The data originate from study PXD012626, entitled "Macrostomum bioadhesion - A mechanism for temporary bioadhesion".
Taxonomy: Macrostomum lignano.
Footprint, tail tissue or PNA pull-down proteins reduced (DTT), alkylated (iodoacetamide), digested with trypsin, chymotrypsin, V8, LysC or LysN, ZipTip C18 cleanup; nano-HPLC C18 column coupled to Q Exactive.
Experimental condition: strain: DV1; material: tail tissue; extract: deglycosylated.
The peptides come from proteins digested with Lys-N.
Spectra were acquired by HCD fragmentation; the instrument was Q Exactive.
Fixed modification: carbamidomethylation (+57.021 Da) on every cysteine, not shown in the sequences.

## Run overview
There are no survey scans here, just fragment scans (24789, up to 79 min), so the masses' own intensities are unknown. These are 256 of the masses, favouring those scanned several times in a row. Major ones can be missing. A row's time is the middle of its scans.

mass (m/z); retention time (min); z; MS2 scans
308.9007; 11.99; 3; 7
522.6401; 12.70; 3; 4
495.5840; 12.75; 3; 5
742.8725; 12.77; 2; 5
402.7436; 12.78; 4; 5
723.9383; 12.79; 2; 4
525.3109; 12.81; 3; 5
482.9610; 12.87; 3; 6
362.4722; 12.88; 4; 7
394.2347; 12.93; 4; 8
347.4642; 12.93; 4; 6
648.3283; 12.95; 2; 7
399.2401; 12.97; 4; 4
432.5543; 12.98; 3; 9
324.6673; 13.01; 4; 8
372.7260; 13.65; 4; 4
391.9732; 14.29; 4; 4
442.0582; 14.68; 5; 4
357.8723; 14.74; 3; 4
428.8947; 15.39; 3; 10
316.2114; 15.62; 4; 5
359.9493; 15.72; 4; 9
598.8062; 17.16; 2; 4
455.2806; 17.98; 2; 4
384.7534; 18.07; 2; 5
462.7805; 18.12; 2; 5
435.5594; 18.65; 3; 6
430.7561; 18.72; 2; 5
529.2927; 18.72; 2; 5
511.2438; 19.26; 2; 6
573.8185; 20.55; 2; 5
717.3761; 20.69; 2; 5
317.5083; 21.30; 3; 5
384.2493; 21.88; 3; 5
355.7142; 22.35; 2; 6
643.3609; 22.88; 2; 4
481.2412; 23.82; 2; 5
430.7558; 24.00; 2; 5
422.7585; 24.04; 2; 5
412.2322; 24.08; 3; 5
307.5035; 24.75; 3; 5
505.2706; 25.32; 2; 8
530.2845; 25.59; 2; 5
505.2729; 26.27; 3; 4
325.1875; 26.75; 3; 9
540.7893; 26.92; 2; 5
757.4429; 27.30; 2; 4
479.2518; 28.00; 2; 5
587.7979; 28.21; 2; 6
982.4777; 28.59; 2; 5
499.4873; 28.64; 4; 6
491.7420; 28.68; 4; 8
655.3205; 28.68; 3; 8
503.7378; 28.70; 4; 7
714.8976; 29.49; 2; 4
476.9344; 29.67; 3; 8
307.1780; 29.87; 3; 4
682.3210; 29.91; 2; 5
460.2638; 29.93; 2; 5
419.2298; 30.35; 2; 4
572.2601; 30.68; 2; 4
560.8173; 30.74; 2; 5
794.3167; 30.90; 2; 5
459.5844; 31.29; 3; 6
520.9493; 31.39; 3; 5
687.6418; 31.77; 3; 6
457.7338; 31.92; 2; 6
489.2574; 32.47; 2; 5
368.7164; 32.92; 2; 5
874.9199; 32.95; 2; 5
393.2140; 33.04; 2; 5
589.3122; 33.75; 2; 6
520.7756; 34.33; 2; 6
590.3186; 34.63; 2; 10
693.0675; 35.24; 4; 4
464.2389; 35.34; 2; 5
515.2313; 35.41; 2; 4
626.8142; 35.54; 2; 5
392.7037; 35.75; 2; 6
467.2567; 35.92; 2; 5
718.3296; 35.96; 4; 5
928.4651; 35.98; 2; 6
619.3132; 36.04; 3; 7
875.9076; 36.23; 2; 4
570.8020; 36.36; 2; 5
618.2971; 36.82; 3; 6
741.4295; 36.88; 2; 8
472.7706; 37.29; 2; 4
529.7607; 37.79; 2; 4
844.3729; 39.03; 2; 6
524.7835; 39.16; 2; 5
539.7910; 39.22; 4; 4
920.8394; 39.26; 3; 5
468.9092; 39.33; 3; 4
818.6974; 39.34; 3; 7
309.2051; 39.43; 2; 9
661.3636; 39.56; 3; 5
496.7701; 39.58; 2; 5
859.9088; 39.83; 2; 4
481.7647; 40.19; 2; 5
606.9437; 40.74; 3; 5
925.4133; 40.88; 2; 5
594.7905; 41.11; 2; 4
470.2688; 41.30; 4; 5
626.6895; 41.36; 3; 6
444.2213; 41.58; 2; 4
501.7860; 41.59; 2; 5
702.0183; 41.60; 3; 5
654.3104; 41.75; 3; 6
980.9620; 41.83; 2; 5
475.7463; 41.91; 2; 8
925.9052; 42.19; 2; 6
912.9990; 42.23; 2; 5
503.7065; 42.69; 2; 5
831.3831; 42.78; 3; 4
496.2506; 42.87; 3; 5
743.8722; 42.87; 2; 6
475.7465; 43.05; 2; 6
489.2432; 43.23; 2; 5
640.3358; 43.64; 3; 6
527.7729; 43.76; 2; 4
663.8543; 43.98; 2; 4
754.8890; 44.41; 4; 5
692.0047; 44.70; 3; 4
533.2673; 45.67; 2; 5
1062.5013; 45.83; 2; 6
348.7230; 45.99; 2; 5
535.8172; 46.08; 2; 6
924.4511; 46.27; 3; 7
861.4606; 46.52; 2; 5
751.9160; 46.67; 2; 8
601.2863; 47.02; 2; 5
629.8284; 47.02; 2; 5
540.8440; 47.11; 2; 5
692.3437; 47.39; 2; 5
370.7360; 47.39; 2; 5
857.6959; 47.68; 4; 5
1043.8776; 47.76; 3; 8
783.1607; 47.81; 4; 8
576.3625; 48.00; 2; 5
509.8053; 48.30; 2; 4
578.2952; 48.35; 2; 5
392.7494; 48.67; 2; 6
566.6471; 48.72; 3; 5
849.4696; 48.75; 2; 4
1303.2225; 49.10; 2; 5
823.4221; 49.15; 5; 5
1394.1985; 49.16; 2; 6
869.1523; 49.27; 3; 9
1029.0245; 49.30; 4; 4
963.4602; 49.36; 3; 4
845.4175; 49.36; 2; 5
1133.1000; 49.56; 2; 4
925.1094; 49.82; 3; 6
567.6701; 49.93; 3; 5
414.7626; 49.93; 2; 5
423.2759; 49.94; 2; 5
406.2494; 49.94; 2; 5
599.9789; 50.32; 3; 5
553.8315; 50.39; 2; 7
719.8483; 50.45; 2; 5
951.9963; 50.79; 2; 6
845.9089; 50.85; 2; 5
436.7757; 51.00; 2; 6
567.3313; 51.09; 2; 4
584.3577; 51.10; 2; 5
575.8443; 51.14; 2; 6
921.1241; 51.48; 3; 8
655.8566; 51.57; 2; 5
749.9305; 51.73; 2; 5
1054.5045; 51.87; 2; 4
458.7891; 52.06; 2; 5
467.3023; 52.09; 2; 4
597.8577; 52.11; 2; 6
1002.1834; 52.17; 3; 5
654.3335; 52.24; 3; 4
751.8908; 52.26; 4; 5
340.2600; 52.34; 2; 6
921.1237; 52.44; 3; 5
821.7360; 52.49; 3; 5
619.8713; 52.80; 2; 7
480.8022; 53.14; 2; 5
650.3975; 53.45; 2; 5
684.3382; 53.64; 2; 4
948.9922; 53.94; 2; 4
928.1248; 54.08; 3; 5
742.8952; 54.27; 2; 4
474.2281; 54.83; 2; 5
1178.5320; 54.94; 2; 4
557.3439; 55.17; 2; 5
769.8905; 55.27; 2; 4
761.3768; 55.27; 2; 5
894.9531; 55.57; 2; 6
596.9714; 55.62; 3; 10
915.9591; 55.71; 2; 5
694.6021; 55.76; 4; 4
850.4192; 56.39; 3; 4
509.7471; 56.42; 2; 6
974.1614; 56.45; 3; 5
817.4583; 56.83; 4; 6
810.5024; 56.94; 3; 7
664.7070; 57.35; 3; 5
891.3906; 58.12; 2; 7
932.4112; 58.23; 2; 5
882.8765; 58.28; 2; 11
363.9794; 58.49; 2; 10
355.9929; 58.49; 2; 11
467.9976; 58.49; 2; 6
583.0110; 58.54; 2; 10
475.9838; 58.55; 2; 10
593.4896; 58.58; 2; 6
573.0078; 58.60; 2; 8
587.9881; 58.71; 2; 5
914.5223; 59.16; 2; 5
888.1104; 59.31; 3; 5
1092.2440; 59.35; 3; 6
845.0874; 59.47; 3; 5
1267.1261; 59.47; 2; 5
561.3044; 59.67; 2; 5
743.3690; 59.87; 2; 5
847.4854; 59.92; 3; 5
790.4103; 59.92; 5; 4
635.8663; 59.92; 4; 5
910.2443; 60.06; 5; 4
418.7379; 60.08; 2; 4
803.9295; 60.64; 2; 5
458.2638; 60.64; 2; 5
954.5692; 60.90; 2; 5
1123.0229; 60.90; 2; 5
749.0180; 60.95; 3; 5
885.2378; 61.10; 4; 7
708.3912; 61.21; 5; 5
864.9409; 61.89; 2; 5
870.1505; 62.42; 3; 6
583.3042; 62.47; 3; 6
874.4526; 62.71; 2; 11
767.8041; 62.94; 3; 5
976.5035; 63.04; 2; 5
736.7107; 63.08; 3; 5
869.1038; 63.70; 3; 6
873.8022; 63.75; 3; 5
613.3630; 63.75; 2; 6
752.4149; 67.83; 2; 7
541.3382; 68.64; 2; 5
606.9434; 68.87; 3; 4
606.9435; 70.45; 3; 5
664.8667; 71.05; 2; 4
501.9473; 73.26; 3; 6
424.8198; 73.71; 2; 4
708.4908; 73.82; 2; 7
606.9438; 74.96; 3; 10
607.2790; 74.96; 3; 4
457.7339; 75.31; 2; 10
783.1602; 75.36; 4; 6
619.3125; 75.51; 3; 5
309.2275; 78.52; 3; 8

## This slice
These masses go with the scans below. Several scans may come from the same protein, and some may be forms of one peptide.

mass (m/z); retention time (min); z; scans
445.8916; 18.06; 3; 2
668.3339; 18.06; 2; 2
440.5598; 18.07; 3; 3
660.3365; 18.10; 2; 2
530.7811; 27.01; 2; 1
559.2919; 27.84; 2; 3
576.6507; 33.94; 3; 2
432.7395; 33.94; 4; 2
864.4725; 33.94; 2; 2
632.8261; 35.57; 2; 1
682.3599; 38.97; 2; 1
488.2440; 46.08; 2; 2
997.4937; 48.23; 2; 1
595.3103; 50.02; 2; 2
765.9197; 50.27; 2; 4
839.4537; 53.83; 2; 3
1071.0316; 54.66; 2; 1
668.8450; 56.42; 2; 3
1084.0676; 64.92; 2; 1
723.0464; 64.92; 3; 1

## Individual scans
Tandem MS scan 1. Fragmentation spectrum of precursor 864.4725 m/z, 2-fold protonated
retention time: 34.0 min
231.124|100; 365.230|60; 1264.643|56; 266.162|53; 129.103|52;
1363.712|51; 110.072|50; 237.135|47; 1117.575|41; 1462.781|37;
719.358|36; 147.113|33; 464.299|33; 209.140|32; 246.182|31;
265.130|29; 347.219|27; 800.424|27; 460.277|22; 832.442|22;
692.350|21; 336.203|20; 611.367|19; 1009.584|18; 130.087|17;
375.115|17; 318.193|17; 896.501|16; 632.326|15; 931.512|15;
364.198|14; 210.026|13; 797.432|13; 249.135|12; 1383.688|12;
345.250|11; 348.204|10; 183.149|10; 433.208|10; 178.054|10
Best candidate: KHVVFGEVISGDDVVK - 0.99
Protein: peptidylprolyl isomerase (A0A1I8I3L9)
Fragment annotation: {"147.113": "y1", "246.182": "y2", "345.250": "y3", "460.277": "y4", "632.326": "y6", "719.358": "y7", "832.442": "y8", "931.512": "y9", "1117.575": "y11", "1264.643": "y12", "1363.712": "y13", "1462.781": "y14", "800.424": "y15^2", "266.162": "b2", "365.230": "b3", "464.299": "b4", "611.367": "b5", "797.432": "b7", "896.501": "b8", "1009.584": "b9", "1383.688": "b13", "692.350": "b13^2", "129.103": "y1-H2O", "130.087": "y1-NH3", "249.135": "b2-NH3", "347.219": "b3-H2O", "348.204": "b3-NH3", "209.140": "internal HV-CO", "237.135": "internal HV", "336.203": "internal HVV", "375.115": "internal SGDD", "433.208": "internal VFGE", "110.072": "Imm-H"}

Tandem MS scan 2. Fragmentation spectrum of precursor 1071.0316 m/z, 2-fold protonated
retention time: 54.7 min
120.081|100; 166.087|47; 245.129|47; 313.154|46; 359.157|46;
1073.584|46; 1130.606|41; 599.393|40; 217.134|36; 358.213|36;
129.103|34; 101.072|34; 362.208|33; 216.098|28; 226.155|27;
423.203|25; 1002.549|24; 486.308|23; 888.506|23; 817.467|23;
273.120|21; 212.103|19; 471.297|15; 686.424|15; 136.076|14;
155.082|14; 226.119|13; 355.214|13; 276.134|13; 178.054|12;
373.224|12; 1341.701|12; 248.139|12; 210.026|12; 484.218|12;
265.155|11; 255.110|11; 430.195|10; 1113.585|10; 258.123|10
Best candidate: KPFLLSMANAGPNTNGSQFF - 0.99
Protein: peptidylprolyl isomerase (A0A1I8I3L9)
Fragment annotation: {"166.087": "y1", "313.154": "y2", "226.155": "b2", "373.224": "b3", "486.308": "b4", "599.393": "b5", "686.424": "b6", "817.467": "b7", "888.506": "b8", "1002.549": "b9", "1073.584": "b10", "1130.606": "b11", "1341.701": "b13", "423.203": "y3-H2O", "355.214": "b3-H2O", "1113.585": "b11-NH3", "155.082": "internal GP", "212.103": "internal PN", "216.098": "internal NT", "217.134": "internal PF-CO", "226.119": "internal AGP", "245.129": "internal PF", "248.139": "internal QF-CO", "255.110": "internal TNG-H2O", "273.120": "internal TNG", "276.134": "internal QF", "358.213": "internal PFL", "471.297": "internal PFLL", "484.218": "internal PNTNG", "101.072": "Imm-Q", "120.081": "Imm-F"}

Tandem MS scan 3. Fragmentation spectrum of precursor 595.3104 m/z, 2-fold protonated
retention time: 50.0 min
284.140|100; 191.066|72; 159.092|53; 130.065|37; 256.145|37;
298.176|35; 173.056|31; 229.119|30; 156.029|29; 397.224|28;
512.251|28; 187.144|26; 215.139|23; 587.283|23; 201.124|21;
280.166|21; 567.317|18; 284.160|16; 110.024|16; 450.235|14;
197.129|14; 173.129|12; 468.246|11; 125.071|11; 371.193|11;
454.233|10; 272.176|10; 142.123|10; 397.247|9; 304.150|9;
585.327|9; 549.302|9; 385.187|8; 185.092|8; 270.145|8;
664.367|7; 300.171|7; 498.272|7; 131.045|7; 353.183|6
Best candidate: ITTVSTPWLDG - 0.90
Protein: peptidylprolyl isomerase (A0A1I8I3L9)
Fragment annotation: {"191.066": "y2", "304.150": "y3", "587.283": "y5", "215.139": "b2", "173.056": "y2-H2O", "197.129": "b2-H2O", "298.176": "b3-H2O", "397.247": "b4-H2O", "585.327": "b6-H2O", "187.144": "a2", "385.187": "internal TPW", "397.224": "internal PWL", "498.272": "internal TPWL", "512.251": "internal PWLD", "159.092": "Imm-W"}

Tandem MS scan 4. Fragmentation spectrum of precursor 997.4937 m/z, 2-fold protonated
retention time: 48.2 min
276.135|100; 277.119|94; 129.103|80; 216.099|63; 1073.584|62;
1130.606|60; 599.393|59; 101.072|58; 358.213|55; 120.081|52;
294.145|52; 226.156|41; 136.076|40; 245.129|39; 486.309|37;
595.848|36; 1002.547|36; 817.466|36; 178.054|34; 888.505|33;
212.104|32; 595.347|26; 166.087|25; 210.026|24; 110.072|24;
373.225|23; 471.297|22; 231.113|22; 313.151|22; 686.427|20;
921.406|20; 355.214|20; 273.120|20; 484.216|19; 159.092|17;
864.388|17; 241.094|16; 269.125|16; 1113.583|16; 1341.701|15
Compared with scan 2, the neutral mass is about 147.08 Da lighter. Recurring here: that scan's b6, b7, b8, b9, b10, b11, b13 and y1.
Best candidate: KPFLLSMANAGPNTNGSQF - 0.99
Protein: peptidylprolyl isomerase (A0A1I8I3L9)
Fragment annotation: {"166.087": "y1", "294.145": "y2", "864.388": "y8", "921.406": "y9", "226.156": "b2", "373.225": "b3", "486.309": "b4", "599.393": "b5", "686.427": "b6", "817.466": "b7", "888.505": "b8", "1002.547": "b9", "1073.584": "b10", "1130.606": "b11", "1341.701": "b13", "276.135": "y2-H2O", "277.119": "y2-NH3", "355.214": "b3-H2O", "1113.583": "b11-NH3", "212.104": "internal PN", "216.099": "internal NT", "245.129": "internal PF", "269.125": "internal GPN", "273.120": "internal TNG", "313.151": "internal PNT", "358.213": "internal PFL", "471.297": "internal PFLL", "484.216": "internal PNTNG", "101.072": "Imm-Q", "120.081": "Imm-F"}

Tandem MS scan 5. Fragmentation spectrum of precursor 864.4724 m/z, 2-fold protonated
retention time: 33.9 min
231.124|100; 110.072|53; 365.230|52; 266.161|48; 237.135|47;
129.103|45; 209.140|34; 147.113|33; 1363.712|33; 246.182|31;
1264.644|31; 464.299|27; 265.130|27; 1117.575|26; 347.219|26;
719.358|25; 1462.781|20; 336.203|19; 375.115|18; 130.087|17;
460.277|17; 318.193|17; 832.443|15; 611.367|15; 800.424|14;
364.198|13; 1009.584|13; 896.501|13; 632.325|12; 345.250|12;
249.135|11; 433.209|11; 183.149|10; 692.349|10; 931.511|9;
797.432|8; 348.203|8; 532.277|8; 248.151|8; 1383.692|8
The same precursor as scan 1 and at about the same time. Shared peaks include that scan's y7, y8, y9, y11, y12, y13, y14 and y15^2.
Best candidate: KHVVFGEVISGDDVVK - 0.99
Protein: peptidylprolyl isomerase (A0A1I8I3L9)
Fragment annotation: {"147.113": "y1", "246.182": "y2", "345.250": "y3", "460.277": "y4", "632.325": "y6", "719.358": "y7", "832.443": "y8", "931.511": "y9", "1117.575": "y11", "1264.644": "y12", "1363.712": "y13", "1462.781": "y14", "800.424": "y15^2", "266.161": "b2", "365.230": "b3", "464.299": "b4", "611.367": "b5", "797.432": "b7", "896.501": "b8", "1009.584": "b9", "1383.692": "b13", "692.349": "b13^2", "129.103": "y1-H2O", "130.087": "y1-NH3", "248.151": "b2-H2O", "249.135": "b2-NH3", "347.219": "b3-H2O", "348.203": "b3-NH3", "209.140": "internal HV-CO", "237.135": "internal HV", "336.203": "internal HVV", "375.115": "internal SGDD", "433.209": "internal VFGE", "110.072": "Imm-H"}

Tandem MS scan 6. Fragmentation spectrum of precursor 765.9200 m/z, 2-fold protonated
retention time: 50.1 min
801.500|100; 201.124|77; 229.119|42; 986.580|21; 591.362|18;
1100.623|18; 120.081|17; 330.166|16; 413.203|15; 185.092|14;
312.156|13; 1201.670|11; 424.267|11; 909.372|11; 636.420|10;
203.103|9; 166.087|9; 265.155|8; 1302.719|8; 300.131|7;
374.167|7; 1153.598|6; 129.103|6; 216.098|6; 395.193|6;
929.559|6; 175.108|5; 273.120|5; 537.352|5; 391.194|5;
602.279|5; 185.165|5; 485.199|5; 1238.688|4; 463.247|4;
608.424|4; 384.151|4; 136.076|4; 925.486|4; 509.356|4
Best candidate: DITTNGQPLGRIVF - 0.99
Protein: peptidylprolyl isomerase (A0A1I8I3L9)
Fragment annotation: {"166.087": "y1", "265.155": "y2", "591.362": "y5", "801.500": "y7", "929.559": "y8", "986.580": "y9", "1100.623": "y10", "1201.670": "y11", "1302.719": "y12", "229.119": "b2", "330.166": "b3", "602.279": "b6", "1153.598": "b11", "312.156": "b3-H2O", "413.203": "b4-H2O", "201.124": "a2", "175.108": "internal TT-CO", "185.092": "internal TT-H2O", "203.103": "internal TT", "216.098": "internal TN", "273.120": "internal TNG", "300.131": "internal NGQ", "374.167": "internal TTNG", "424.267": "internal PLGR", "537.352": "internal PLGRI", "636.420": "internal PLGRIV", "120.081": "Imm-F"}

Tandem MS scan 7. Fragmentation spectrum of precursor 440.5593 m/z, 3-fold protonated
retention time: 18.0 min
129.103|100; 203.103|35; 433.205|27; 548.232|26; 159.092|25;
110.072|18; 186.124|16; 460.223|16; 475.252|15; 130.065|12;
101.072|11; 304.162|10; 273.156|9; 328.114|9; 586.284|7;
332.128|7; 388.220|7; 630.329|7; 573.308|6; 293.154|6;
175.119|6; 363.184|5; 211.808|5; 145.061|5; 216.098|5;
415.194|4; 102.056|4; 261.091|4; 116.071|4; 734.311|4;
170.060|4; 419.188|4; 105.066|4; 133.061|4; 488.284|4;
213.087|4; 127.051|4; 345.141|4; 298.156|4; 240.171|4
Best candidate: KMEALGSQSGKPS - 0.99
Protein: peptidylprolyl isomerase (A0A1I8I3L9)
Fragment annotation: {"203.103": "y2", "388.220": "y4", "475.252": "y5", "460.223": "b4", "573.308": "b5", "630.329": "b6", "586.284": "y6-NH3", "293.154": "y6-H2O^2", "273.156": "internal SGK", "332.128": "internal MEA", "101.072": "Imm-Q", "102.056": "Imm-E"}

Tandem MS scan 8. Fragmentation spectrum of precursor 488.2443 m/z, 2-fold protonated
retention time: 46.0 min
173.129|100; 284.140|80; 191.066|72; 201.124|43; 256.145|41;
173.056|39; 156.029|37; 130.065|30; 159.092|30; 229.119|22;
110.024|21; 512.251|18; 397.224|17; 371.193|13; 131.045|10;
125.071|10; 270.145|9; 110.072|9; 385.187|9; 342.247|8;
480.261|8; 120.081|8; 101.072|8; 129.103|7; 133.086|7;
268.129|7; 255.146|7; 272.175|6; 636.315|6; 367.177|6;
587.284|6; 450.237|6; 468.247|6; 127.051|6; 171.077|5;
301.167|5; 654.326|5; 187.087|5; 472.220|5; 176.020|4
Best candidate: TVSTPWLDG - 0.80 or another sequence or form - 0.20
Protein: peptidylprolyl isomerase (A0A1I8I3L9), if the peptide is right
Fragment annotation: {"191.066": "y2", "587.284": "y5", "201.124": "b2", "173.056": "y2-H2O", "472.220": "y4-H2O", "270.145": "b3-H2O", "371.193": "b4-H2O", "468.247": "b5-H2O", "654.326": "b6-H2O", "173.129": "a2", "229.119": "internal LD", "256.145": "internal PW-CO", "284.140": "internal PW", "367.177": "internal TPW-H2O", "385.187": "internal TPW", "397.224": "internal PWL", "512.251": "internal PWLD", "159.092": "Imm-W"}

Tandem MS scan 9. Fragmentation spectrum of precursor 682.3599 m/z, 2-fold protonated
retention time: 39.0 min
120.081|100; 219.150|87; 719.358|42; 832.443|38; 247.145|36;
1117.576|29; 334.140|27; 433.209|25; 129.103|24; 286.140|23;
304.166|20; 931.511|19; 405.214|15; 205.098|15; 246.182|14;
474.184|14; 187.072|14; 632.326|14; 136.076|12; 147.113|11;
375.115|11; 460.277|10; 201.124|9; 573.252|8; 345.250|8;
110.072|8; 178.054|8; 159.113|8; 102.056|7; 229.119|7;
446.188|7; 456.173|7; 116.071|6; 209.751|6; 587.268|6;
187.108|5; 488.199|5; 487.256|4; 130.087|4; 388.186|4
Against scan 5, this peptide measures about 364.22 Da lighter. The peaks in common include that scan's y2, y3, y4, y6, y7, y8, y9 and y11. Moved by the same mass: scan 5's b5 to 247.145 (b2 here), b7 to 433.209 (b4 here).
Best candidate: VFGEVISGDDVVK - 0.99
Protein: peptidylprolyl isomerase (A0A1I8I3L9)
Fragment annotation: {"147.113": "y1", "246.182": "y2", "345.250": "y3", "460.277": "y4", "632.326": "y6", "719.358": "y7", "832.443": "y8", "931.511": "y9", "1117.576": "y11", "247.145": "b2", "304.166": "b3", "433.209": "b4", "129.103": "y1-H2O", "130.087": "y1-NH3", "219.150": "a2", "405.214": "a4", "187.072": "internal GE", "201.124": "internal IS", "205.098": "internal FG", "229.119": "internal EV", "286.140": "internal GEV", "334.140": "internal FGE", "375.115": "internal SGDD", "102.056": "Imm-E", "120.081": "Imm-F"}

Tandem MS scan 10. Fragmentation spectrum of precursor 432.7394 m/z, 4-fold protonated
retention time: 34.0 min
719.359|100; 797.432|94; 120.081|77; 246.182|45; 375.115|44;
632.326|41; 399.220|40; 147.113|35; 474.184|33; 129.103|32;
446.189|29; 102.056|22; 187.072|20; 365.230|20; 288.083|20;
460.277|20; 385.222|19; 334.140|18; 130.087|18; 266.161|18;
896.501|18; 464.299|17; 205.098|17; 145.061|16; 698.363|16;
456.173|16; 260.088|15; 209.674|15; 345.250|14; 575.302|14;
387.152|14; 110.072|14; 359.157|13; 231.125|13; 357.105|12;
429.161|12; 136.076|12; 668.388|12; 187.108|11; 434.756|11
The same neutral mass as scan 5, at another charge and at about the same time. Recurring here: that scan's b7, b8, y1, y2, y3, y4, y6 and y7.
Best candidate: KHVVFGEVISGDDVVK - 0.99
Protein: peptidylprolyl isomerase (A0A1I8I3L9)
Fragment annotation: {"147.113": "y1", "246.182": "y2", "345.250": "y3", "460.277": "y4", "575.302": "y5", "632.326": "y6", "719.359": "y7", "266.161": "b2", "365.230": "b3", "464.299": "b4", "668.388": "b6", "797.432": "b7", "399.220": "b7^2", "896.501": "b8", "385.222": "b11^3", "129.103": "y1-H2O", "130.087": "y1-NH3", "145.061": "internal SG", "187.072": "internal GE", "205.098": "internal FG", "260.088": "internal SGD", "288.083": "internal GDD", "334.140": "internal FGE", "375.115": "internal SGDD", "387.152": "internal GDDV", "102.056": "Imm-E", "110.072": "Imm-H", "120.081": "Imm-F"}

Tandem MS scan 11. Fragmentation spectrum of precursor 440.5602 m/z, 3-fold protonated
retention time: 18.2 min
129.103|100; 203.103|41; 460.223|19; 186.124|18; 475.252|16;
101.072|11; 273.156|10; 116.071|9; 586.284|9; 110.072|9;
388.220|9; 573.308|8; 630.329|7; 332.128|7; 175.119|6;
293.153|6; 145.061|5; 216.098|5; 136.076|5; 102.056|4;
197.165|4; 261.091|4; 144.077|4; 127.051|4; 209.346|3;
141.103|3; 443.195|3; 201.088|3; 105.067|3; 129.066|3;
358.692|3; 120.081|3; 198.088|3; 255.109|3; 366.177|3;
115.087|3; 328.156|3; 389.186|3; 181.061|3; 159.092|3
The same precursor as scan 7 and at about the same time. Recurring here: scan 7's b4, b5, b6, y2, y4 and y5.
Best candidate: KMEALGSQSGKPS - 0.99
Protein: peptidylprolyl isomerase (A0A1I8I3L9)
Fragment annotation: {"203.103": "y2", "388.220": "y4", "475.252": "y5", "389.186": "b3", "460.223": "b4", "573.308": "b5", "630.329": "b6", "586.284": "y6-NH3", "293.153": "y6-H2O^2", "443.195": "b4-NH3", "273.156": "internal SGK", "332.128": "internal MEA", "101.072": "Imm-Q", "102.056": "Imm-E"}

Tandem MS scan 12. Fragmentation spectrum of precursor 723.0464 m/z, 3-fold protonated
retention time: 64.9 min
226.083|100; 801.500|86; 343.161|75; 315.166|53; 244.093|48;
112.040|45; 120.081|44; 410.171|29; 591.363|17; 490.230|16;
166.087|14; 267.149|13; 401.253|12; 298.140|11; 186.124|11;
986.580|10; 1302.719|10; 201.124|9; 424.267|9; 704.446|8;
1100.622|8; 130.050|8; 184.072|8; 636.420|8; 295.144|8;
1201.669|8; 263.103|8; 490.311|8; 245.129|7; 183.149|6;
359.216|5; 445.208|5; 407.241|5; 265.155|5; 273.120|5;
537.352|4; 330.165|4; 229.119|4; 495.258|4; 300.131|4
Against scan 6, this peptide measures about 636.29 Da heavier. The peaks in common include that scan's y1, y2, y5, y7, y9, y10, y11 and y12.
Best candidate: [Acetyl]-SNVFFDITTNGQPLGRIVF - 0.99
Protein: peptidylprolyl isomerase (A0A1I8I3L9)
Fragment annotation: {"166.087": "y1", "265.155": "y2", "591.363": "y5", "704.446": "y6", "801.500": "y7", "401.253": "y7^2", "986.580": "y9", "1100.622": "y10", "1201.669": "y11", "1302.719": "y12", "130.050": "b1", "244.093": "b2", "343.161": "b3", "490.230": "b4", "226.083": "b2-H2O", "315.166": "a3", "201.124": "internal DI-CO", "229.119": "internal DI", "263.103": "internal FD", "267.149": "internal FF-CO", "273.120": "internal TNG", "295.144": "internal FF", "300.131": "internal NGQ", "330.165": "internal DIT", "410.171": "internal FFD", "424.267": "internal PLGR", "537.352": "internal PLGRI", "636.420": "internal PLGRIV", "120.081": "Imm-F"}

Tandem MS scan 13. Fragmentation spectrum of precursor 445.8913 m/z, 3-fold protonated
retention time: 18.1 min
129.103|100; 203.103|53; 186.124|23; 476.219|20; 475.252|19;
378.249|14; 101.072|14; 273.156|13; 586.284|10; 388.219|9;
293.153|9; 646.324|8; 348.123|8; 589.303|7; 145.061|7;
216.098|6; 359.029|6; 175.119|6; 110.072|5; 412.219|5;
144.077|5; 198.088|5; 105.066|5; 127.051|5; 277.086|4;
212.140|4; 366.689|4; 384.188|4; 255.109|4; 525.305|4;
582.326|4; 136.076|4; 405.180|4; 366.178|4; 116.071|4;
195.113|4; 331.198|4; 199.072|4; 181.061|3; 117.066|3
Against scan 11, the neutral mass is about 15.99 Da heavier. Shared peaks include scan 11's y2, y4 and y5. Moved by the same mass: that scan's b3 to 405.180, b4 to 476.219, b5 to 589.303, b6 to 646.324.
Best candidate: KM[Oxidation]EALGSQSGKPS - 0.99
Protein: peptidylprolyl isomerase (A0A1I8I3L9)
Fragment annotation: {"203.103": "y2", "331.198": "y3", "388.219": "y4", "475.252": "y5", "405.180": "b3", "476.219": "b4", "589.303": "b5", "646.324": "b6", "586.284": "y6-NH3", "293.153": "y6-H2O^2", "212.140": "b2-CH4SO", "412.219": "b4-CH4SO", "525.305": "b5-CH4SO", "582.326": "b6-CH4SO", "273.156": "internal SGK", "348.123": "internal M[Oxidation]EA", "101.072": "Imm-Q"}

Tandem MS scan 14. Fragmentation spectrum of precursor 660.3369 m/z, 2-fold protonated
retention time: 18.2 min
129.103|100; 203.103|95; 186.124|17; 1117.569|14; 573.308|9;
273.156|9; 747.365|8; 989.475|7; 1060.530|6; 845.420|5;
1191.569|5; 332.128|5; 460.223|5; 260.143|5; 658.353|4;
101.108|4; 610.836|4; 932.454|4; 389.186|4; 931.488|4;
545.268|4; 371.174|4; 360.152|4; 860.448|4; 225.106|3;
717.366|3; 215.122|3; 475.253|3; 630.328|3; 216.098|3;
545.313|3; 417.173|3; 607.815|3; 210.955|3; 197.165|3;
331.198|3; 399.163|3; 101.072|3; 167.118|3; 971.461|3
The same neutral mass as scan 11, at another charge and at about the same time. Shared peaks include that scan's b3, b4, b5, b6, y2 and y5.
Best candidate: KMEALGSQSGKPS - 0.99
Protein: peptidylprolyl isomerase (A0A1I8I3L9)
Fragment annotation: {"203.103": "y2", "331.198": "y3", "475.253": "y5", "747.365": "y8", "860.448": "y9", "931.488": "y10", "1060.530": "y11", "1191.569": "y12", "260.143": "b2", "389.186": "b3", "460.223": "b4", "573.308": "b5", "630.328": "b6", "717.366": "b7", "845.420": "b8", "932.454": "b9", "989.475": "b10", "1117.569": "b11", "607.815": "b12^2", "371.174": "b3-H2O", "971.461": "b10-H2O", "101.108": "a1", "545.313": "a5", "186.124": "internal GK", "216.098": "internal SQ", "273.156": "internal SGK", "332.128": "internal MEA", "360.152": "internal GSQS", "101.072": "Imm-Q"}

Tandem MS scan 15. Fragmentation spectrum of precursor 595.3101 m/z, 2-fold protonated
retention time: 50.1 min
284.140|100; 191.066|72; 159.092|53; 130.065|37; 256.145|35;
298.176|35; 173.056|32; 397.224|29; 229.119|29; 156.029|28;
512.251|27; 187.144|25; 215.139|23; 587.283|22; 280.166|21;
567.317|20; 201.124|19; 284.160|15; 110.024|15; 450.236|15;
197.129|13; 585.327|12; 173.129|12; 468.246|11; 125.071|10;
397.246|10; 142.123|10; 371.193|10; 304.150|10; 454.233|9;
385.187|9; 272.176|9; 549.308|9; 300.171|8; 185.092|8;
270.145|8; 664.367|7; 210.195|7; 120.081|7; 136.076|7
Same precursor as scan 3 and at about the same time. The peaks in common include that scan's b2, y2, y3 and y5.
Best candidate: ITTVSTPWLDG - 0.90
Protein: peptidylprolyl isomerase (A0A1I8I3L9)
Fragment annotation: {"191.066": "y2", "304.150": "y3", "587.283": "y5", "215.139": "b2", "173.056": "y2-H2O", "197.129": "b2-H2O", "298.176": "b3-H2O", "397.246": "b4-H2O", "585.327": "b6-H2O", "187.144": "a2", "385.187": "internal TPW", "397.224": "internal PWL", "512.251": "internal PWLD", "159.092": "Imm-W"}

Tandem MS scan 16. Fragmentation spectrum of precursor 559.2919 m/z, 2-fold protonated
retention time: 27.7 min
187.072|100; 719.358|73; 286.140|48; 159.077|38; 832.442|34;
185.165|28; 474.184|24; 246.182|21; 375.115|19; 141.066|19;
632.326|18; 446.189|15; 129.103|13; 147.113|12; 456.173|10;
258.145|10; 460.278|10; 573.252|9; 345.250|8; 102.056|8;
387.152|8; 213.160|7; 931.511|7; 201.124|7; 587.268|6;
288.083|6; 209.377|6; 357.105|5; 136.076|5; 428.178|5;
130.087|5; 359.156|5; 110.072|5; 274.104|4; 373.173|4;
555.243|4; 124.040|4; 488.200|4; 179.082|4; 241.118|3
Against scan 9, the neutral mass is about 246.14 Da lighter. Recurring here: scan 9's y1, y2, y3, y4, y6, y7, y8 and y9. Shifted by that mass: that scan's b4 to 187.072 (b2 here).
Best candidate: GEVISGDDVVK - 0.99
Protein: peptidylprolyl isomerase (A0A1I8I3L9)
Fragment annotation: {"147.113": "y1", "246.182": "y2", "345.250": "y3", "460.278": "y4", "632.326": "y6", "719.358": "y7", "832.442": "y8", "931.511": "y9", "187.072": "b2", "286.140": "b3", "129.103": "y1-H2O", "130.087": "y1-NH3", "159.077": "a2", "258.145": "a3", "185.165": "internal VI-CO", "201.124": "internal IS", "213.160": "internal VI", "288.083": "internal GDD", "373.173": "internal ISGD", "375.115": "internal SGDD", "387.152": "internal GDDV", "102.056": "Imm-E"}

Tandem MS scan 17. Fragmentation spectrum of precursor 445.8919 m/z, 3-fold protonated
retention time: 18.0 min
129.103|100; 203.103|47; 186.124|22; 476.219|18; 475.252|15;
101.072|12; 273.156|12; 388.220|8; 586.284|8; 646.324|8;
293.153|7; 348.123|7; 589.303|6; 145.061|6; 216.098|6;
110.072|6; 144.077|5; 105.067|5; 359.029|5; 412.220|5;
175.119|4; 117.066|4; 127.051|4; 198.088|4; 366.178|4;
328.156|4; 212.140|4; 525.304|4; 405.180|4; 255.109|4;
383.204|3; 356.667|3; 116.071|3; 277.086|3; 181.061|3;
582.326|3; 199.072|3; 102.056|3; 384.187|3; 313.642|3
The same precursor as scan 13 and at about the same time. Recurring here: scan 13's b3, b4, b5, b6, y2, y4 and y5.
Best candidate: KM[Oxidation]EALGSQSGKPS - 0.99
Protein: peptidylprolyl isomerase (A0A1I8I3L9)
Fragment annotation: {"203.103": "y2", "388.220": "y4", "475.252": "y5", "405.180": "b3", "476.219": "b4", "589.303": "b5", "646.324": "b6", "586.284": "y6-NH3", "293.153": "y6-H2O^2", "212.140": "b2-CH4SO", "412.220": "b4-CH4SO", "525.304": "b5-CH4SO", "582.326": "b6-CH4SO", "273.156": "internal SGK", "348.123": "internal M[Oxidation]EA", "101.072": "Imm-Q", "102.056": "Imm-E"}

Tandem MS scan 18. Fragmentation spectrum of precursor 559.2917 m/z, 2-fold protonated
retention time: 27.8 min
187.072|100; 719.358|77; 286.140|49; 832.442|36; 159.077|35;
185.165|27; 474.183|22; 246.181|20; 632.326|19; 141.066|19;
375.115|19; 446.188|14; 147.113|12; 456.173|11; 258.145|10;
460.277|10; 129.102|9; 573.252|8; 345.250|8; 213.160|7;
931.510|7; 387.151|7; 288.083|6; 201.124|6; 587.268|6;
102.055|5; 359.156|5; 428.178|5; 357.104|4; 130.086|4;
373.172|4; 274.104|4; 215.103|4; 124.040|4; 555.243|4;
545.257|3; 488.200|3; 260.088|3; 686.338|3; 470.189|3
The same precursor as scan 16 and at about the same time. The peaks in common include scan 16's y1, y2, y3, y4, y6, y7, y8 and y9.
Best candidate: GEVISGDDVVK - 0.99
Protein: peptidylprolyl isomerase (A0A1I8I3L9)
Fragment annotation: {"147.113": "y1", "246.181": "y2", "345.250": "y3", "460.277": "y4", "632.326": "y6", "719.358": "y7", "832.442": "y8", "931.510": "y9", "187.072": "b2", "286.140": "b3", "129.102": "y1-H2O", "130.086": "y1-NH3", "159.077": "a2", "258.145": "a3", "185.165": "internal VI-CO", "201.124": "internal IS", "213.160": "internal VI", "215.103": "internal DV", "260.088": "internal SGD", "288.083": "internal GDD", "373.172": "internal ISGD", "375.115": "internal SGDD", "387.151": "internal GDDV", "102.055": "Imm-E"}

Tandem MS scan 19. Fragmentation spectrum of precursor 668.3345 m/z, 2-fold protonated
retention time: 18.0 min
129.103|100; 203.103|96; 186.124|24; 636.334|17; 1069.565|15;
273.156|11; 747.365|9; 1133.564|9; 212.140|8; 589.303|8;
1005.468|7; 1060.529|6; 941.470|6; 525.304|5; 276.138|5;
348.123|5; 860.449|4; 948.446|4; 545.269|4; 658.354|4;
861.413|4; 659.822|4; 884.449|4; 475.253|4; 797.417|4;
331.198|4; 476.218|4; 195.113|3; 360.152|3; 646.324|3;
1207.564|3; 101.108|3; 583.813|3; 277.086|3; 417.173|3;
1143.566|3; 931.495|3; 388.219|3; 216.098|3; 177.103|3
The same neutral mass as scan 17, in a different charge state and at about the same time. The peaks in common include that scan's b4, b5, b6, y2, y4 and y5.
Best candidate: KM[Oxidation]EALGSQSGKPS - 0.99
Protein: peptidylprolyl isomerase (A0A1I8I3L9)
Fragment annotation: {"203.103": "y2", "331.198": "y3", "388.219": "y4", "475.253": "y5", "747.365": "y8", "860.449": "y9", "1060.529": "y11", "1207.564": "y12", "276.138": "b2", "476.218": "b4", "589.303": "b5", "646.324": "b6", "861.413": "b8", "948.446": "b9", "1005.468": "b10", "1133.564": "b11", "1143.566": "y12-CH4SO", "212.140": "b2-CH4SO", "525.304": "b5-CH4SO", "797.417": "b8-CH4SO", "884.449": "b9-CH4SO", "941.470": "b10-CH4SO", "1069.565": "b11-CH4SO", "101.108": "a1", "636.334": "parent-CH4SO^2", "659.822": "parent-NH3^2", "186.124": "internal GK", "216.098": "internal SQ", "273.156": "internal SGK", "277.086": "internal M[Oxidation]E", "348.123": "internal M[Oxidation]EA", "360.152": "internal GSQS"}

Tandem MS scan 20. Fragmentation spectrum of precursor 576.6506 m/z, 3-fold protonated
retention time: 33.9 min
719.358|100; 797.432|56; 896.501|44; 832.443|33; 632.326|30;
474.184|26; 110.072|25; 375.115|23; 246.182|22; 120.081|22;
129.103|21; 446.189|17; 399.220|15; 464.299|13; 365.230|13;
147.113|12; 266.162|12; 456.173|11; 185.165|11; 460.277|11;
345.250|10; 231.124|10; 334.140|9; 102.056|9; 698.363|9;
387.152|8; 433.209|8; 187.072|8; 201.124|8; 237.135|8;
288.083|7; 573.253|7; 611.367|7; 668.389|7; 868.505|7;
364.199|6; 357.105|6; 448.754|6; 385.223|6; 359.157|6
The same neutral mass as scan 5, at another charge and at about the same time. The peaks in common include scan 5's b8, y1, y2, y3, y4, y6, y7 and y8.
Best candidate: KHVVFGEVISGDDVVK - 0.99
Protein: peptidylprolyl isomerase (A0A1I8I3L9)
Fragment annotation: {"147.113": "y1", "246.182": "y2", "345.250": "y3", "460.277": "y4", "632.326": "y6", "719.358": "y7", "832.443": "y8", "266.162": "b2", "365.230": "b3", "464.299": "b4", "611.367": "b5", "668.389": "b6", "797.432": "b7", "399.220": "b7^2", "896.501": "b8", "448.754": "b8^2", "129.103": "y1-H2O", "868.505": "a8", "187.072": "internal GE", "201.124": "internal IS", "237.135": "internal HV", "288.083": "internal GDD", "334.140": "internal FGE", "375.115": "internal SGDD", "387.152": "internal GDDV", "433.209": "internal VFGE", "102.056": "Imm-E", "110.072": "Imm-H", "120.081": "Imm-F"}

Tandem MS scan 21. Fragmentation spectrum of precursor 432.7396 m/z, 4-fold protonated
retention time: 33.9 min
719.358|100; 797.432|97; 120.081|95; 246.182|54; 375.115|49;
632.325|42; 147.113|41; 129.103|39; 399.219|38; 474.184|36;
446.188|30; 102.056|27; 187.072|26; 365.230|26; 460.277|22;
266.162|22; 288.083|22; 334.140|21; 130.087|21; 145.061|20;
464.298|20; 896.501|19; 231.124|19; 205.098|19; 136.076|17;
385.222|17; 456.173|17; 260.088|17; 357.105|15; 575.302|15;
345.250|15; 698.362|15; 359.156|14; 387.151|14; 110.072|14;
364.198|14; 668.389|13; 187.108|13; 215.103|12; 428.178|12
The same neutral mass as scan 20, in a different charge state and at about the same time. Shared peaks include that scan's b7^2, b8, y1, y2, y3, y4, y6 and y7.
Best candidate: KHVVFGEVISGDDVVK - 0.99
Protein: peptidylprolyl isomerase (A0A1I8I3L9)
Fragment annotation: {"147.113": "y1", "246.182": "y2", "345.250": "y3", "460.277": "y4", "575.302": "y5", "632.325": "y6", "719.358": "y7", "266.162": "b2", "365.230": "b3", "464.298": "b4", "668.389": "b6", "797.432": "b7", "399.219": "b7^2", "896.501": "b8", "385.222": "b11^3", "129.103": "y1-H2O", "130.087": "y1-NH3", "145.061": "internal SG", "187.072": "internal GE", "187.108": "internal DV-CO", "205.098": "internal FG", "215.103": "internal DV", "260.088": "internal SGD", "288.083": "internal GDD", "334.140": "internal FGE", "375.115": "internal SGDD", "387.151": "internal GDDV", "102.056": "Imm-E", "110.072": "Imm-H", "120.081": "Imm-F"}

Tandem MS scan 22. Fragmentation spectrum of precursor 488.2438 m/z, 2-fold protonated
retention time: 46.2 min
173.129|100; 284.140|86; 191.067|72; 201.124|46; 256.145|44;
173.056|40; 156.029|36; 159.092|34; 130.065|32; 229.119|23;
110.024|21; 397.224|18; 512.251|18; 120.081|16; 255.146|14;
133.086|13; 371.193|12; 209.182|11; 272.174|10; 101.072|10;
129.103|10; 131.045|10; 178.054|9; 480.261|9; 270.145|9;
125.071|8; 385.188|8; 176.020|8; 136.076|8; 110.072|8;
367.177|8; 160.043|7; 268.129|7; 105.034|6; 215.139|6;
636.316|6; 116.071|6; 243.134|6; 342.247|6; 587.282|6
Best candidate: TVSTPWLDG - 0.75 or another sequence or form - 0.25
Protein: peptidylprolyl isomerase (A0A1I8I3L9), if the peptide is right
Fragment annotation: {"191.067": "y2", "587.282": "y5", "201.124": "b2", "173.056": "y2-H2O", "270.145": "b3-H2O", "371.193": "b4-H2O", "173.129": "a2", "367.177": "internal TPW-H2O", "385.188": "internal TPW", "397.224": "internal PWL", "512.251": "internal PWLD", "159.092": "Imm-W"}

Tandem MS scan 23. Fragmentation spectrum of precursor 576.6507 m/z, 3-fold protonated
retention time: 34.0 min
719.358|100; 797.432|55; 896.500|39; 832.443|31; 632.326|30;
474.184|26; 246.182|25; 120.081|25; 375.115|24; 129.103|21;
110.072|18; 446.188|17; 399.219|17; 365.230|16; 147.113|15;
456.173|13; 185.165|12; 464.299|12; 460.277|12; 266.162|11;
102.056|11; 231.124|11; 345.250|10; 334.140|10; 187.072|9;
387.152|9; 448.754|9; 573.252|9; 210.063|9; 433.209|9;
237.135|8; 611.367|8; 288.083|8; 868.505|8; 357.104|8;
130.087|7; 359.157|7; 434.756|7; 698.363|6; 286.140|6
Same neutral mass as scan 5, in a different charge state and at about the same time. Shared peaks include that scan's b8, y1, y2, y3, y4, y6, y7 and y8.
Best candidate: KHVVFGEVISGDDVVK - 0.99
Protein: peptidylprolyl isomerase (A0A1I8I3L9)
Fragment annotation: {"147.113": "y1", "246.182": "y2", "345.250": "y3", "460.277": "y4", "632.326": "y6", "719.358": "y7", "832.443": "y8", "266.162": "b2", "365.230": "b3", "464.299": "b4", "611.367": "b5", "797.432": "b7", "399.219": "b7^2", "896.500": "b8", "448.754": "b8^2", "129.103": "y1-H2O", "130.087": "y1-NH3", "868.505": "a8", "187.072": "internal GE", "237.135": "internal HV", "286.140": "internal GEV", "288.083": "internal GDD", "334.140": "internal FGE", "375.115": "internal SGDD", "387.152": "internal GDDV", "433.209": "internal VFGE", "102.056": "Imm-E", "110.072": "Imm-H", "120.081": "Imm-F"}

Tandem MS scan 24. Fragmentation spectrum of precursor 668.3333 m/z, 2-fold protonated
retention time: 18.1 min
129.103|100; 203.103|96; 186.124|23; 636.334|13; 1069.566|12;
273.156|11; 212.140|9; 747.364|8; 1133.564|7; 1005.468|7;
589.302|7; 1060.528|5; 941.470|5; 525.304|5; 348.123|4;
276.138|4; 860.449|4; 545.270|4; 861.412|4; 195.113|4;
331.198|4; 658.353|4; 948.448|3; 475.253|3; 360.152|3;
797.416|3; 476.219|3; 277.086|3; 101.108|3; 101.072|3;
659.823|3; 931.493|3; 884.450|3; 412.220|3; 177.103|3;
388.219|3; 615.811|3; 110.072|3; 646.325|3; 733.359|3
The same neutral mass as scan 13, in a different charge state and at about the same time. Shared peaks include scan 13's b4, b5, b6, y2, y3, y4 and y5.
Best candidate: KM[Oxidation]EALGSQSGKPS - 0.99
Protein: peptidylprolyl isomerase (A0A1I8I3L9)
Fragment annotation: {"203.103": "y2", "331.198": "y3", "388.219": "y4", "475.253": "y5", "747.364": "y8", "860.449": "y9", "931.493": "y10", "1060.528": "y11", "276.138": "b2", "476.219": "b4", "589.302": "b5", "646.325": "b6", "733.359": "b7", "861.412": "b8", "948.448": "b9", "1005.468": "b10", "1133.564": "b11", "615.811": "b12^2", "212.140": "b2-CH4SO", "412.220": "b4-CH4SO", "525.304": "b5-CH4SO", "797.416": "b8-CH4SO", "884.450": "b9-CH4SO", "941.470": "b10-CH4SO", "1069.566": "b11-CH4SO", "101.108": "a1", "636.334": "parent-CH4SO^2", "659.823": "parent-NH3^2", "186.124": "internal GK", "273.156": "internal SGK", "277.086": "internal M[Oxidation]E", "348.123": "internal M[Oxidation]EA", "360.152": "internal GSQS", "101.072": "Imm-Q"}

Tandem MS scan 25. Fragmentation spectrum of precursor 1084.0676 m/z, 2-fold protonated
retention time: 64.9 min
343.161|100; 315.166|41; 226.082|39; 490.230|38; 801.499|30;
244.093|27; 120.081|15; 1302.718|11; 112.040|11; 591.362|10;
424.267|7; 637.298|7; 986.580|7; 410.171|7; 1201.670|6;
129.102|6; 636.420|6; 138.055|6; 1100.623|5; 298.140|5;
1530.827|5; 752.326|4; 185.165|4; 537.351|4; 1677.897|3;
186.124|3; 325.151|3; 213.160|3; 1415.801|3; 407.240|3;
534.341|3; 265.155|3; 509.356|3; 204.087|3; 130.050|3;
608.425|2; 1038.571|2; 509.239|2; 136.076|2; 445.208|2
The same neutral mass as scan 12, in a different charge state and at about the same time. The peaks in common include that scan's b4, y2, y5, y7, y9, y10, y11 and y12.
Best candidate: [Acetyl]-SNVFFDITTNGQPLGRIVF - 0.99
Protein: peptidylprolyl isomerase (A0A1I8I3L9)
Fragment annotation: {"265.155": "y2", "534.341": "y4", "591.362": "y5", "801.499": "y7", "986.580": "y9", "1100.623": "y10", "1201.670": "y11", "1302.718": "y12", "1415.801": "y13", "1530.827": "y14", "1677.897": "y15", "130.050": "b1", "244.093": "b2", "343.161": "b3", "490.230": "b4", "637.298": "b5", "752.326": "b6", "226.082": "b2-H2O", "325.151": "b3-H2O", "315.166": "a3", "185.165": "internal IV-CO", "213.160": "internal IV", "410.171": "internal FFD", "424.267": "internal PLGR", "509.239": "internal VFFD", "537.351": "internal PLGRI", "636.420": "internal PLGRIV", "120.081": "Imm-F"}

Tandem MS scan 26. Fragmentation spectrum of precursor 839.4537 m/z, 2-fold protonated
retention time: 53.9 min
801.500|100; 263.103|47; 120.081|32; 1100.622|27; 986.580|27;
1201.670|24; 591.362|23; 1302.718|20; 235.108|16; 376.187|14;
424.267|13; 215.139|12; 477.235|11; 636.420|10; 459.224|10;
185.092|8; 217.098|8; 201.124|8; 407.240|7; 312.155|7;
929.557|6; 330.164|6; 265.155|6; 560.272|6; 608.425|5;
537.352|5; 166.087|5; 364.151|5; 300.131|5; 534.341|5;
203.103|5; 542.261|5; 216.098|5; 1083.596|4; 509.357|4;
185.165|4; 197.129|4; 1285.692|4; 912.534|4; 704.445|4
Against scan 6, this peptide measures about 147.07 Da heavier. The peaks in common include scan 6's y2, y5, y7, y8, y9, y10, y11 and y12. Shifted by that mass: that scan's b2 to 376.187 (b3 here), b3 to 477.235 (b4 here).
Best candidate: FDITTNGQPLGRIVF - 0.99
Protein: peptidylprolyl isomerase (A0A1I8I3L9)
Fragment annotation: {"166.087": "y1", "265.155": "y2", "534.341": "y4", "591.362": "y5", "704.445": "y6", "801.500": "y7", "929.557": "y8", "986.580": "y9", "1100.622": "y10", "1201.670": "y11", "1302.718": "y12", "263.103": "b2", "376.187": "b3", "477.235": "b4", "912.534": "y8-NH3", "1083.596": "y10-NH3", "1285.692": "y12-NH3", "459.224": "b4-H2O", "560.272": "b5-H2O", "235.108": "a2", "185.092": "internal TT-H2O", "197.129": "internal IT-H2O", "203.103": "internal TT", "215.139": "internal IT", "216.098": "internal TN", "300.131": "internal NGQ", "312.155": "internal DIT-H2O", "330.164": "internal DIT", "424.267": "internal PLGR", "537.352": "internal PLGRI", "636.420": "internal PLGRIV", "120.081": "Imm-F"}

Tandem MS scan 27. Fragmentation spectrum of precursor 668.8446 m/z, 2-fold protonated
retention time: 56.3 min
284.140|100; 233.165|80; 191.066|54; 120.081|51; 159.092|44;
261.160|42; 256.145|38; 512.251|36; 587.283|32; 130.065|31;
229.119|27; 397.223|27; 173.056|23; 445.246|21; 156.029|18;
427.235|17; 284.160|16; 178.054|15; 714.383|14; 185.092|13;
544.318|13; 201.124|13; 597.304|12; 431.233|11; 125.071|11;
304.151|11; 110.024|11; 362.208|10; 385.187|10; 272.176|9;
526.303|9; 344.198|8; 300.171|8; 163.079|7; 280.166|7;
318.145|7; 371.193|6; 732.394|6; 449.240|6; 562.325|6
Against scan 3, the neutral mass is about 147.07 Da heavier. The peaks in common include that scan's y2, y3 and y5. Shifted by that mass: scan 3's b2 to 362.208 (b3 here).
Best candidate: FITTVSTPWLDG - 0.99
Protein: peptidylprolyl isomerase (A0A1I8I3L9)
Fragment annotation: {"191.066": "y2", "304.151": "y3", "587.283": "y5", "261.160": "b2", "362.208": "b3", "562.325": "b5", "173.056": "y2-H2O", "344.198": "b3-H2O", "445.246": "b4-H2O", "544.318": "b5-H2O", "732.394": "b7-H2O", "233.165": "a2", "201.124": "internal TV", "229.119": "internal LD", "256.145": "internal PW-CO", "272.176": "internal WL-CO", "284.140": "internal PW", "300.171": "internal WL", "385.187": "internal TPW", "397.223": "internal PWL", "512.251": "internal PWLD", "120.081": "Imm-F", "159.092": "Imm-W"}

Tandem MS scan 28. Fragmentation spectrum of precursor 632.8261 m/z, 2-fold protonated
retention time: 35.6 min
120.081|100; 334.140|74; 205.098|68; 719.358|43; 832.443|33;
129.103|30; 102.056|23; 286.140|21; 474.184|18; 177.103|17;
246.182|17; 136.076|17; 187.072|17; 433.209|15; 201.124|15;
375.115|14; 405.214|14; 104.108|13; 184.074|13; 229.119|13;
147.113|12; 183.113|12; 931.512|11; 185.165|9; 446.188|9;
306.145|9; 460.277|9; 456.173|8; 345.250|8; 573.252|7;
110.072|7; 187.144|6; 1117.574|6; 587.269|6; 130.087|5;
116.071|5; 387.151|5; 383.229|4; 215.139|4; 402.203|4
Compared with scan 9, this peptide measures about 99.07 Da lighter. The peaks in common include that scan's y1, y2, y3, y4, y7, y8, y9 and y11. Shifted by that mass: scan 9's b3 to 205.098 (b2 here), b4 to 334.140 (b3 here).
Best candidate: FGEVISGDDVVK - 0.99
Protein: peptidylprolyl isomerase (A0A1I8I3L9)
Fragment annotation: {"147.113": "y1", "246.182": "y2", "345.250": "y3", "460.277": "y4", "719.358": "y7", "832.443": "y8", "931.512": "y9", "1117.574": "y11", "205.098": "b2", "334.140": "b3", "433.209": "b4", "129.103": "y1-H2O", "130.087": "y1-NH3", "177.103": "a2", "306.145": "a3", "405.214": "a4", "183.113": "internal IS-H2O", "187.072": "internal GE", "201.124": "internal IS", "229.119": "internal EV", "286.140": "internal GEV", "375.115": "internal SGDD", "387.151": "internal GDDV", "102.056": "Imm-E", "120.081": "Imm-F"}

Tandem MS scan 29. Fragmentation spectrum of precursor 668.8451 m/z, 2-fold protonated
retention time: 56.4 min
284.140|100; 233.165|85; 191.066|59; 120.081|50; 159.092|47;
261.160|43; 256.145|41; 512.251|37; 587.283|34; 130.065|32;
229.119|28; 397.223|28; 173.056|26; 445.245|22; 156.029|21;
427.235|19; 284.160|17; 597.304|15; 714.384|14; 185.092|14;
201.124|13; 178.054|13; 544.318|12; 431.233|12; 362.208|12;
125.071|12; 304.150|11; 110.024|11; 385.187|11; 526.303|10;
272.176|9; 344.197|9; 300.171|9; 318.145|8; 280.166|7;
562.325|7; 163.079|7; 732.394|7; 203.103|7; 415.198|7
Same precursor as scan 27 and at about the same time. The peaks in common include scan 27's b2, b3, b5, y2, y3 and y5.
Best candidate: FITTVSTPWLDG - 0.99
Protein: peptidylprolyl isomerase (A0A1I8I3L9)
Fragment annotation: {"191.066": "y2", "304.150": "y3", "587.283": "y5", "261.160": "b2", "362.208": "b3", "562.325": "b5", "173.056": "y2-H2O", "344.197": "b3-H2O", "445.245": "b4-H2O", "544.318": "b5-H2O", "732.394": "b7-H2O", "233.165": "a2", "185.092": "internal TT-H2O", "201.124": "internal TV", "203.103": "internal TT", "229.119": "internal LD", "256.145": "internal PW-CO", "272.176": "internal WL-CO", "284.140": "internal PW", "300.171": "internal WL", "385.187": "internal TPW", "397.223": "internal PWL", "415.198": "internal WLD", "512.251": "internal PWLD", "120.081": "Imm-F", "159.092": "Imm-W"}

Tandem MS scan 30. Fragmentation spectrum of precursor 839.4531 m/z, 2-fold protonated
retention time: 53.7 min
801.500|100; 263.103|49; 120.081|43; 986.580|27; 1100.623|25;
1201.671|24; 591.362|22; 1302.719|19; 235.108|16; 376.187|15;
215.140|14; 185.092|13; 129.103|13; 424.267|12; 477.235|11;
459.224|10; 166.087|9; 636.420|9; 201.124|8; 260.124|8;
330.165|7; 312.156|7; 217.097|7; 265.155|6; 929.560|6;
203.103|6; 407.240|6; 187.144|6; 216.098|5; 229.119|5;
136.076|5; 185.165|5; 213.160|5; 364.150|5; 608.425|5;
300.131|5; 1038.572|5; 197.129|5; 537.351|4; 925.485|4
Same precursor as scan 26 and at about the same time. Recurring here: that scan's y2, y5, y7, y8, y9, y10, y11 and y12.
Best candidate: FDITTNGQPLGRIVF - 0.99
Protein: peptidylprolyl isomerase (A0A1I8I3L9)
Fragment annotation: {"166.087": "y1", "265.155": "y2", "591.362": "y5", "801.500": "y7", "929.560": "y8", "986.580": "y9", "1100.623": "y10", "1201.671": "y11", "1302.719": "y12", "263.103": "b2", "376.187": "b3", "477.235": "b4", "459.224": "b4-H2O", "235.108": "a2", "185.092": "internal TT-H2O", "185.165": "internal IV-CO", "187.144": "internal IT-CO", "197.129": "internal IT-H2O", "201.124": "internal DI-CO", "203.103": "internal TT", "213.160": "internal IV", "215.140": "internal IT", "216.098": "internal TN", "229.119": "internal DI", "300.131": "internal NGQ", "312.156": "internal DIT-H2O", "330.165": "internal DIT", "424.267": "internal PLGR", "537.351": "internal PLGRI", "636.420": "internal PLGRIV", "120.081": "Imm-F"}

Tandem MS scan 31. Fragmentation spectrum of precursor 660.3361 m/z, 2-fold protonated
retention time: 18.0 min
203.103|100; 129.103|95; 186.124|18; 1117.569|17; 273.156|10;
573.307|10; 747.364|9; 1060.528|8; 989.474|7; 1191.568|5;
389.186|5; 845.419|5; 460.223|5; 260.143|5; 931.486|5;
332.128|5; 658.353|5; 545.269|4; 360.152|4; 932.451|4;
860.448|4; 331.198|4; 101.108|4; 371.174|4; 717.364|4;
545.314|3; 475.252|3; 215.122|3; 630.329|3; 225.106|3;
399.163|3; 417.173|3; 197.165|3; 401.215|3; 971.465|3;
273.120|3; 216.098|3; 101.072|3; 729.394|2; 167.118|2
Same neutral mass as scan 11, in a different charge state and at about the same time. The peaks in common include scan 11's b3, b4, b5, b6, y2 and y5.
Best candidate: KMEALGSQSGKPS - 0.99
Protein: peptidylprolyl isomerase (A0A1I8I3L9)
Fragment annotation: {"203.103": "y2", "331.198": "y3", "475.252": "y5", "747.364": "y8", "860.448": "y9", "931.486": "y10", "1060.528": "y11", "1191.568": "y12", "260.143": "b2", "389.186": "b3", "460.223": "b4", "573.307": "b5", "630.329": "b6", "717.364": "b7", "845.419": "b8", "932.451": "b9", "989.474": "b10", "1117.569": "b11", "371.174": "b3-H2O", "971.465": "b10-H2O", "101.108": "a1", "545.314": "a5", "186.124": "internal GK", "216.098": "internal SQ", "273.120": "internal GSQ", "273.156": "internal SGK", "332.128": "internal MEA", "360.152": "internal GSQS", "401.215": "internal QSGK", "101.072": "Imm-Q"}

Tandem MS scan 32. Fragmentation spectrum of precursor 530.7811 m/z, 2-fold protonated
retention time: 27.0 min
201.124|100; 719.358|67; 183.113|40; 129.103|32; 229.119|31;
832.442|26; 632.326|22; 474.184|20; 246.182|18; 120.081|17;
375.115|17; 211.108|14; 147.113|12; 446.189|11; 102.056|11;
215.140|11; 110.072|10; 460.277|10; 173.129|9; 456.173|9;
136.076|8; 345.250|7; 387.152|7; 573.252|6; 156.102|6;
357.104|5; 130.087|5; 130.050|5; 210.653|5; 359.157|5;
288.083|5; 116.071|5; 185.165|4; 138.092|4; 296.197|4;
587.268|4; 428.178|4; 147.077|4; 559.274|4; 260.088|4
Against scan 18, this peptide measures about 57.02 Da lighter. The peaks in common include that scan's y1, y2, y3, y4, y6, y7 and y8. Shifted by that mass: that scan's b3 to 229.119 (b2 here).
Best candidate: EVISGDDVVK - 0.99
Protein: peptidylprolyl isomerase (A0A1I8I3L9)
Fragment annotation: {"147.113": "y1", "246.182": "y2", "345.250": "y3", "460.277": "y4", "632.326": "y6", "719.358": "y7", "832.442": "y8", "229.119": "b2", "129.103": "y1-H2O", "130.087": "y1-NH3", "211.108": "b2-H2O", "102.056": "a1", "201.124": "a2", "260.088": "internal SGD", "288.083": "internal GDD", "375.115": "internal SGDD", "387.152": "internal GDDV"}

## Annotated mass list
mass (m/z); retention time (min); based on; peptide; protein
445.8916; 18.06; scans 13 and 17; KM[Oxidation]EALGSQSGKPS; peptidylprolyl isomerase (A0A1I8I3L9)
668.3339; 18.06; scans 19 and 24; KM[Oxidation]EALGSQSGKPS; peptidylprolyl isomerase (A0A1I8I3L9)
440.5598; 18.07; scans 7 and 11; KMEALGSQSGKPS; peptidylprolyl isomerase (A0A1I8I3L9)
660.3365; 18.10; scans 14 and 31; KMEALGSQSGKPS; peptidylprolyl isomerase (A0A1I8I3L9)
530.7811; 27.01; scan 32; EVISGDDVVK; peptidylprolyl isomerase (A0A1I8I3L9)
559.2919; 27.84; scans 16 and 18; GEVISGDDVVK; peptidylprolyl isomerase (A0A1I8I3L9)
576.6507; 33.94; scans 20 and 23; KHVVFGEVISGDDVVK; peptidylprolyl isomerase (A0A1I8I3L9)
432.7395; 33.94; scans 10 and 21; KHVVFGEVISGDDVVK; peptidylprolyl isomerase (A0A1I8I3L9)
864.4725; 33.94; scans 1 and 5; KHVVFGEVISGDDVVK; peptidylprolyl isomerase (A0A1I8I3L9)
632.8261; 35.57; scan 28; FGEVISGDDVVK; peptidylprolyl isomerase (A0A1I8I3L9)
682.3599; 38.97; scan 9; VFGEVISGDDVVK; peptidylprolyl isomerase (A0A1I8I3L9)
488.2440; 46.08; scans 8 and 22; TVSTPWLDG (uncertain); peptidylprolyl isomerase (A0A1I8I3L9), if the peptide is right
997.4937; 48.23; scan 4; KPFLLSMANAGPNTNGSQF; peptidylprolyl isomerase (A0A1I8I3L9)
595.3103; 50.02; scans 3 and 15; ITTVSTPWLDG; peptidylprolyl isomerase (A0A1I8I3L9)
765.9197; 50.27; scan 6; DITTNGQPLGRIVF; peptidylprolyl isomerase (A0A1I8I3L9)
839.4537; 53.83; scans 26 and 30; FDITTNGQPLGRIVF; peptidylprolyl isomerase (A0A1I8I3L9)
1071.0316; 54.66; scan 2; KPFLLSMANAGPNTNGSQFF; peptidylprolyl isomerase (A0A1I8I3L9)
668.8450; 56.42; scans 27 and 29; FITTVSTPWLDG; peptidylprolyl isomerase (A0A1I8I3L9)
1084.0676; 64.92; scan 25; [Acetyl]-SNVFFDITTNGQPLGRIVF; peptidylprolyl isomerase (A0A1I8I3L9)
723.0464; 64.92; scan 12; [Acetyl]-SNVFFDITTNGQPLGRIVF; peptidylprolyl isomerase (A0A1I8I3L9)

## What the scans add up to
- Scans 1, 2, 3, 4, 5, 6, 7, 9, 10, 11, 12, 13, 14, 15, 16, 17, 18, 19, 20, 21, 23, 24, 25, 26, 27, 28, 29, 30, 31 and 32: 13 peptides of peptidylprolyl isomerase (A0A1I8I3L9). These scans cover residues 99-158 and 163-181 of its 330 residues. Scans 8 and 22 may belong here too.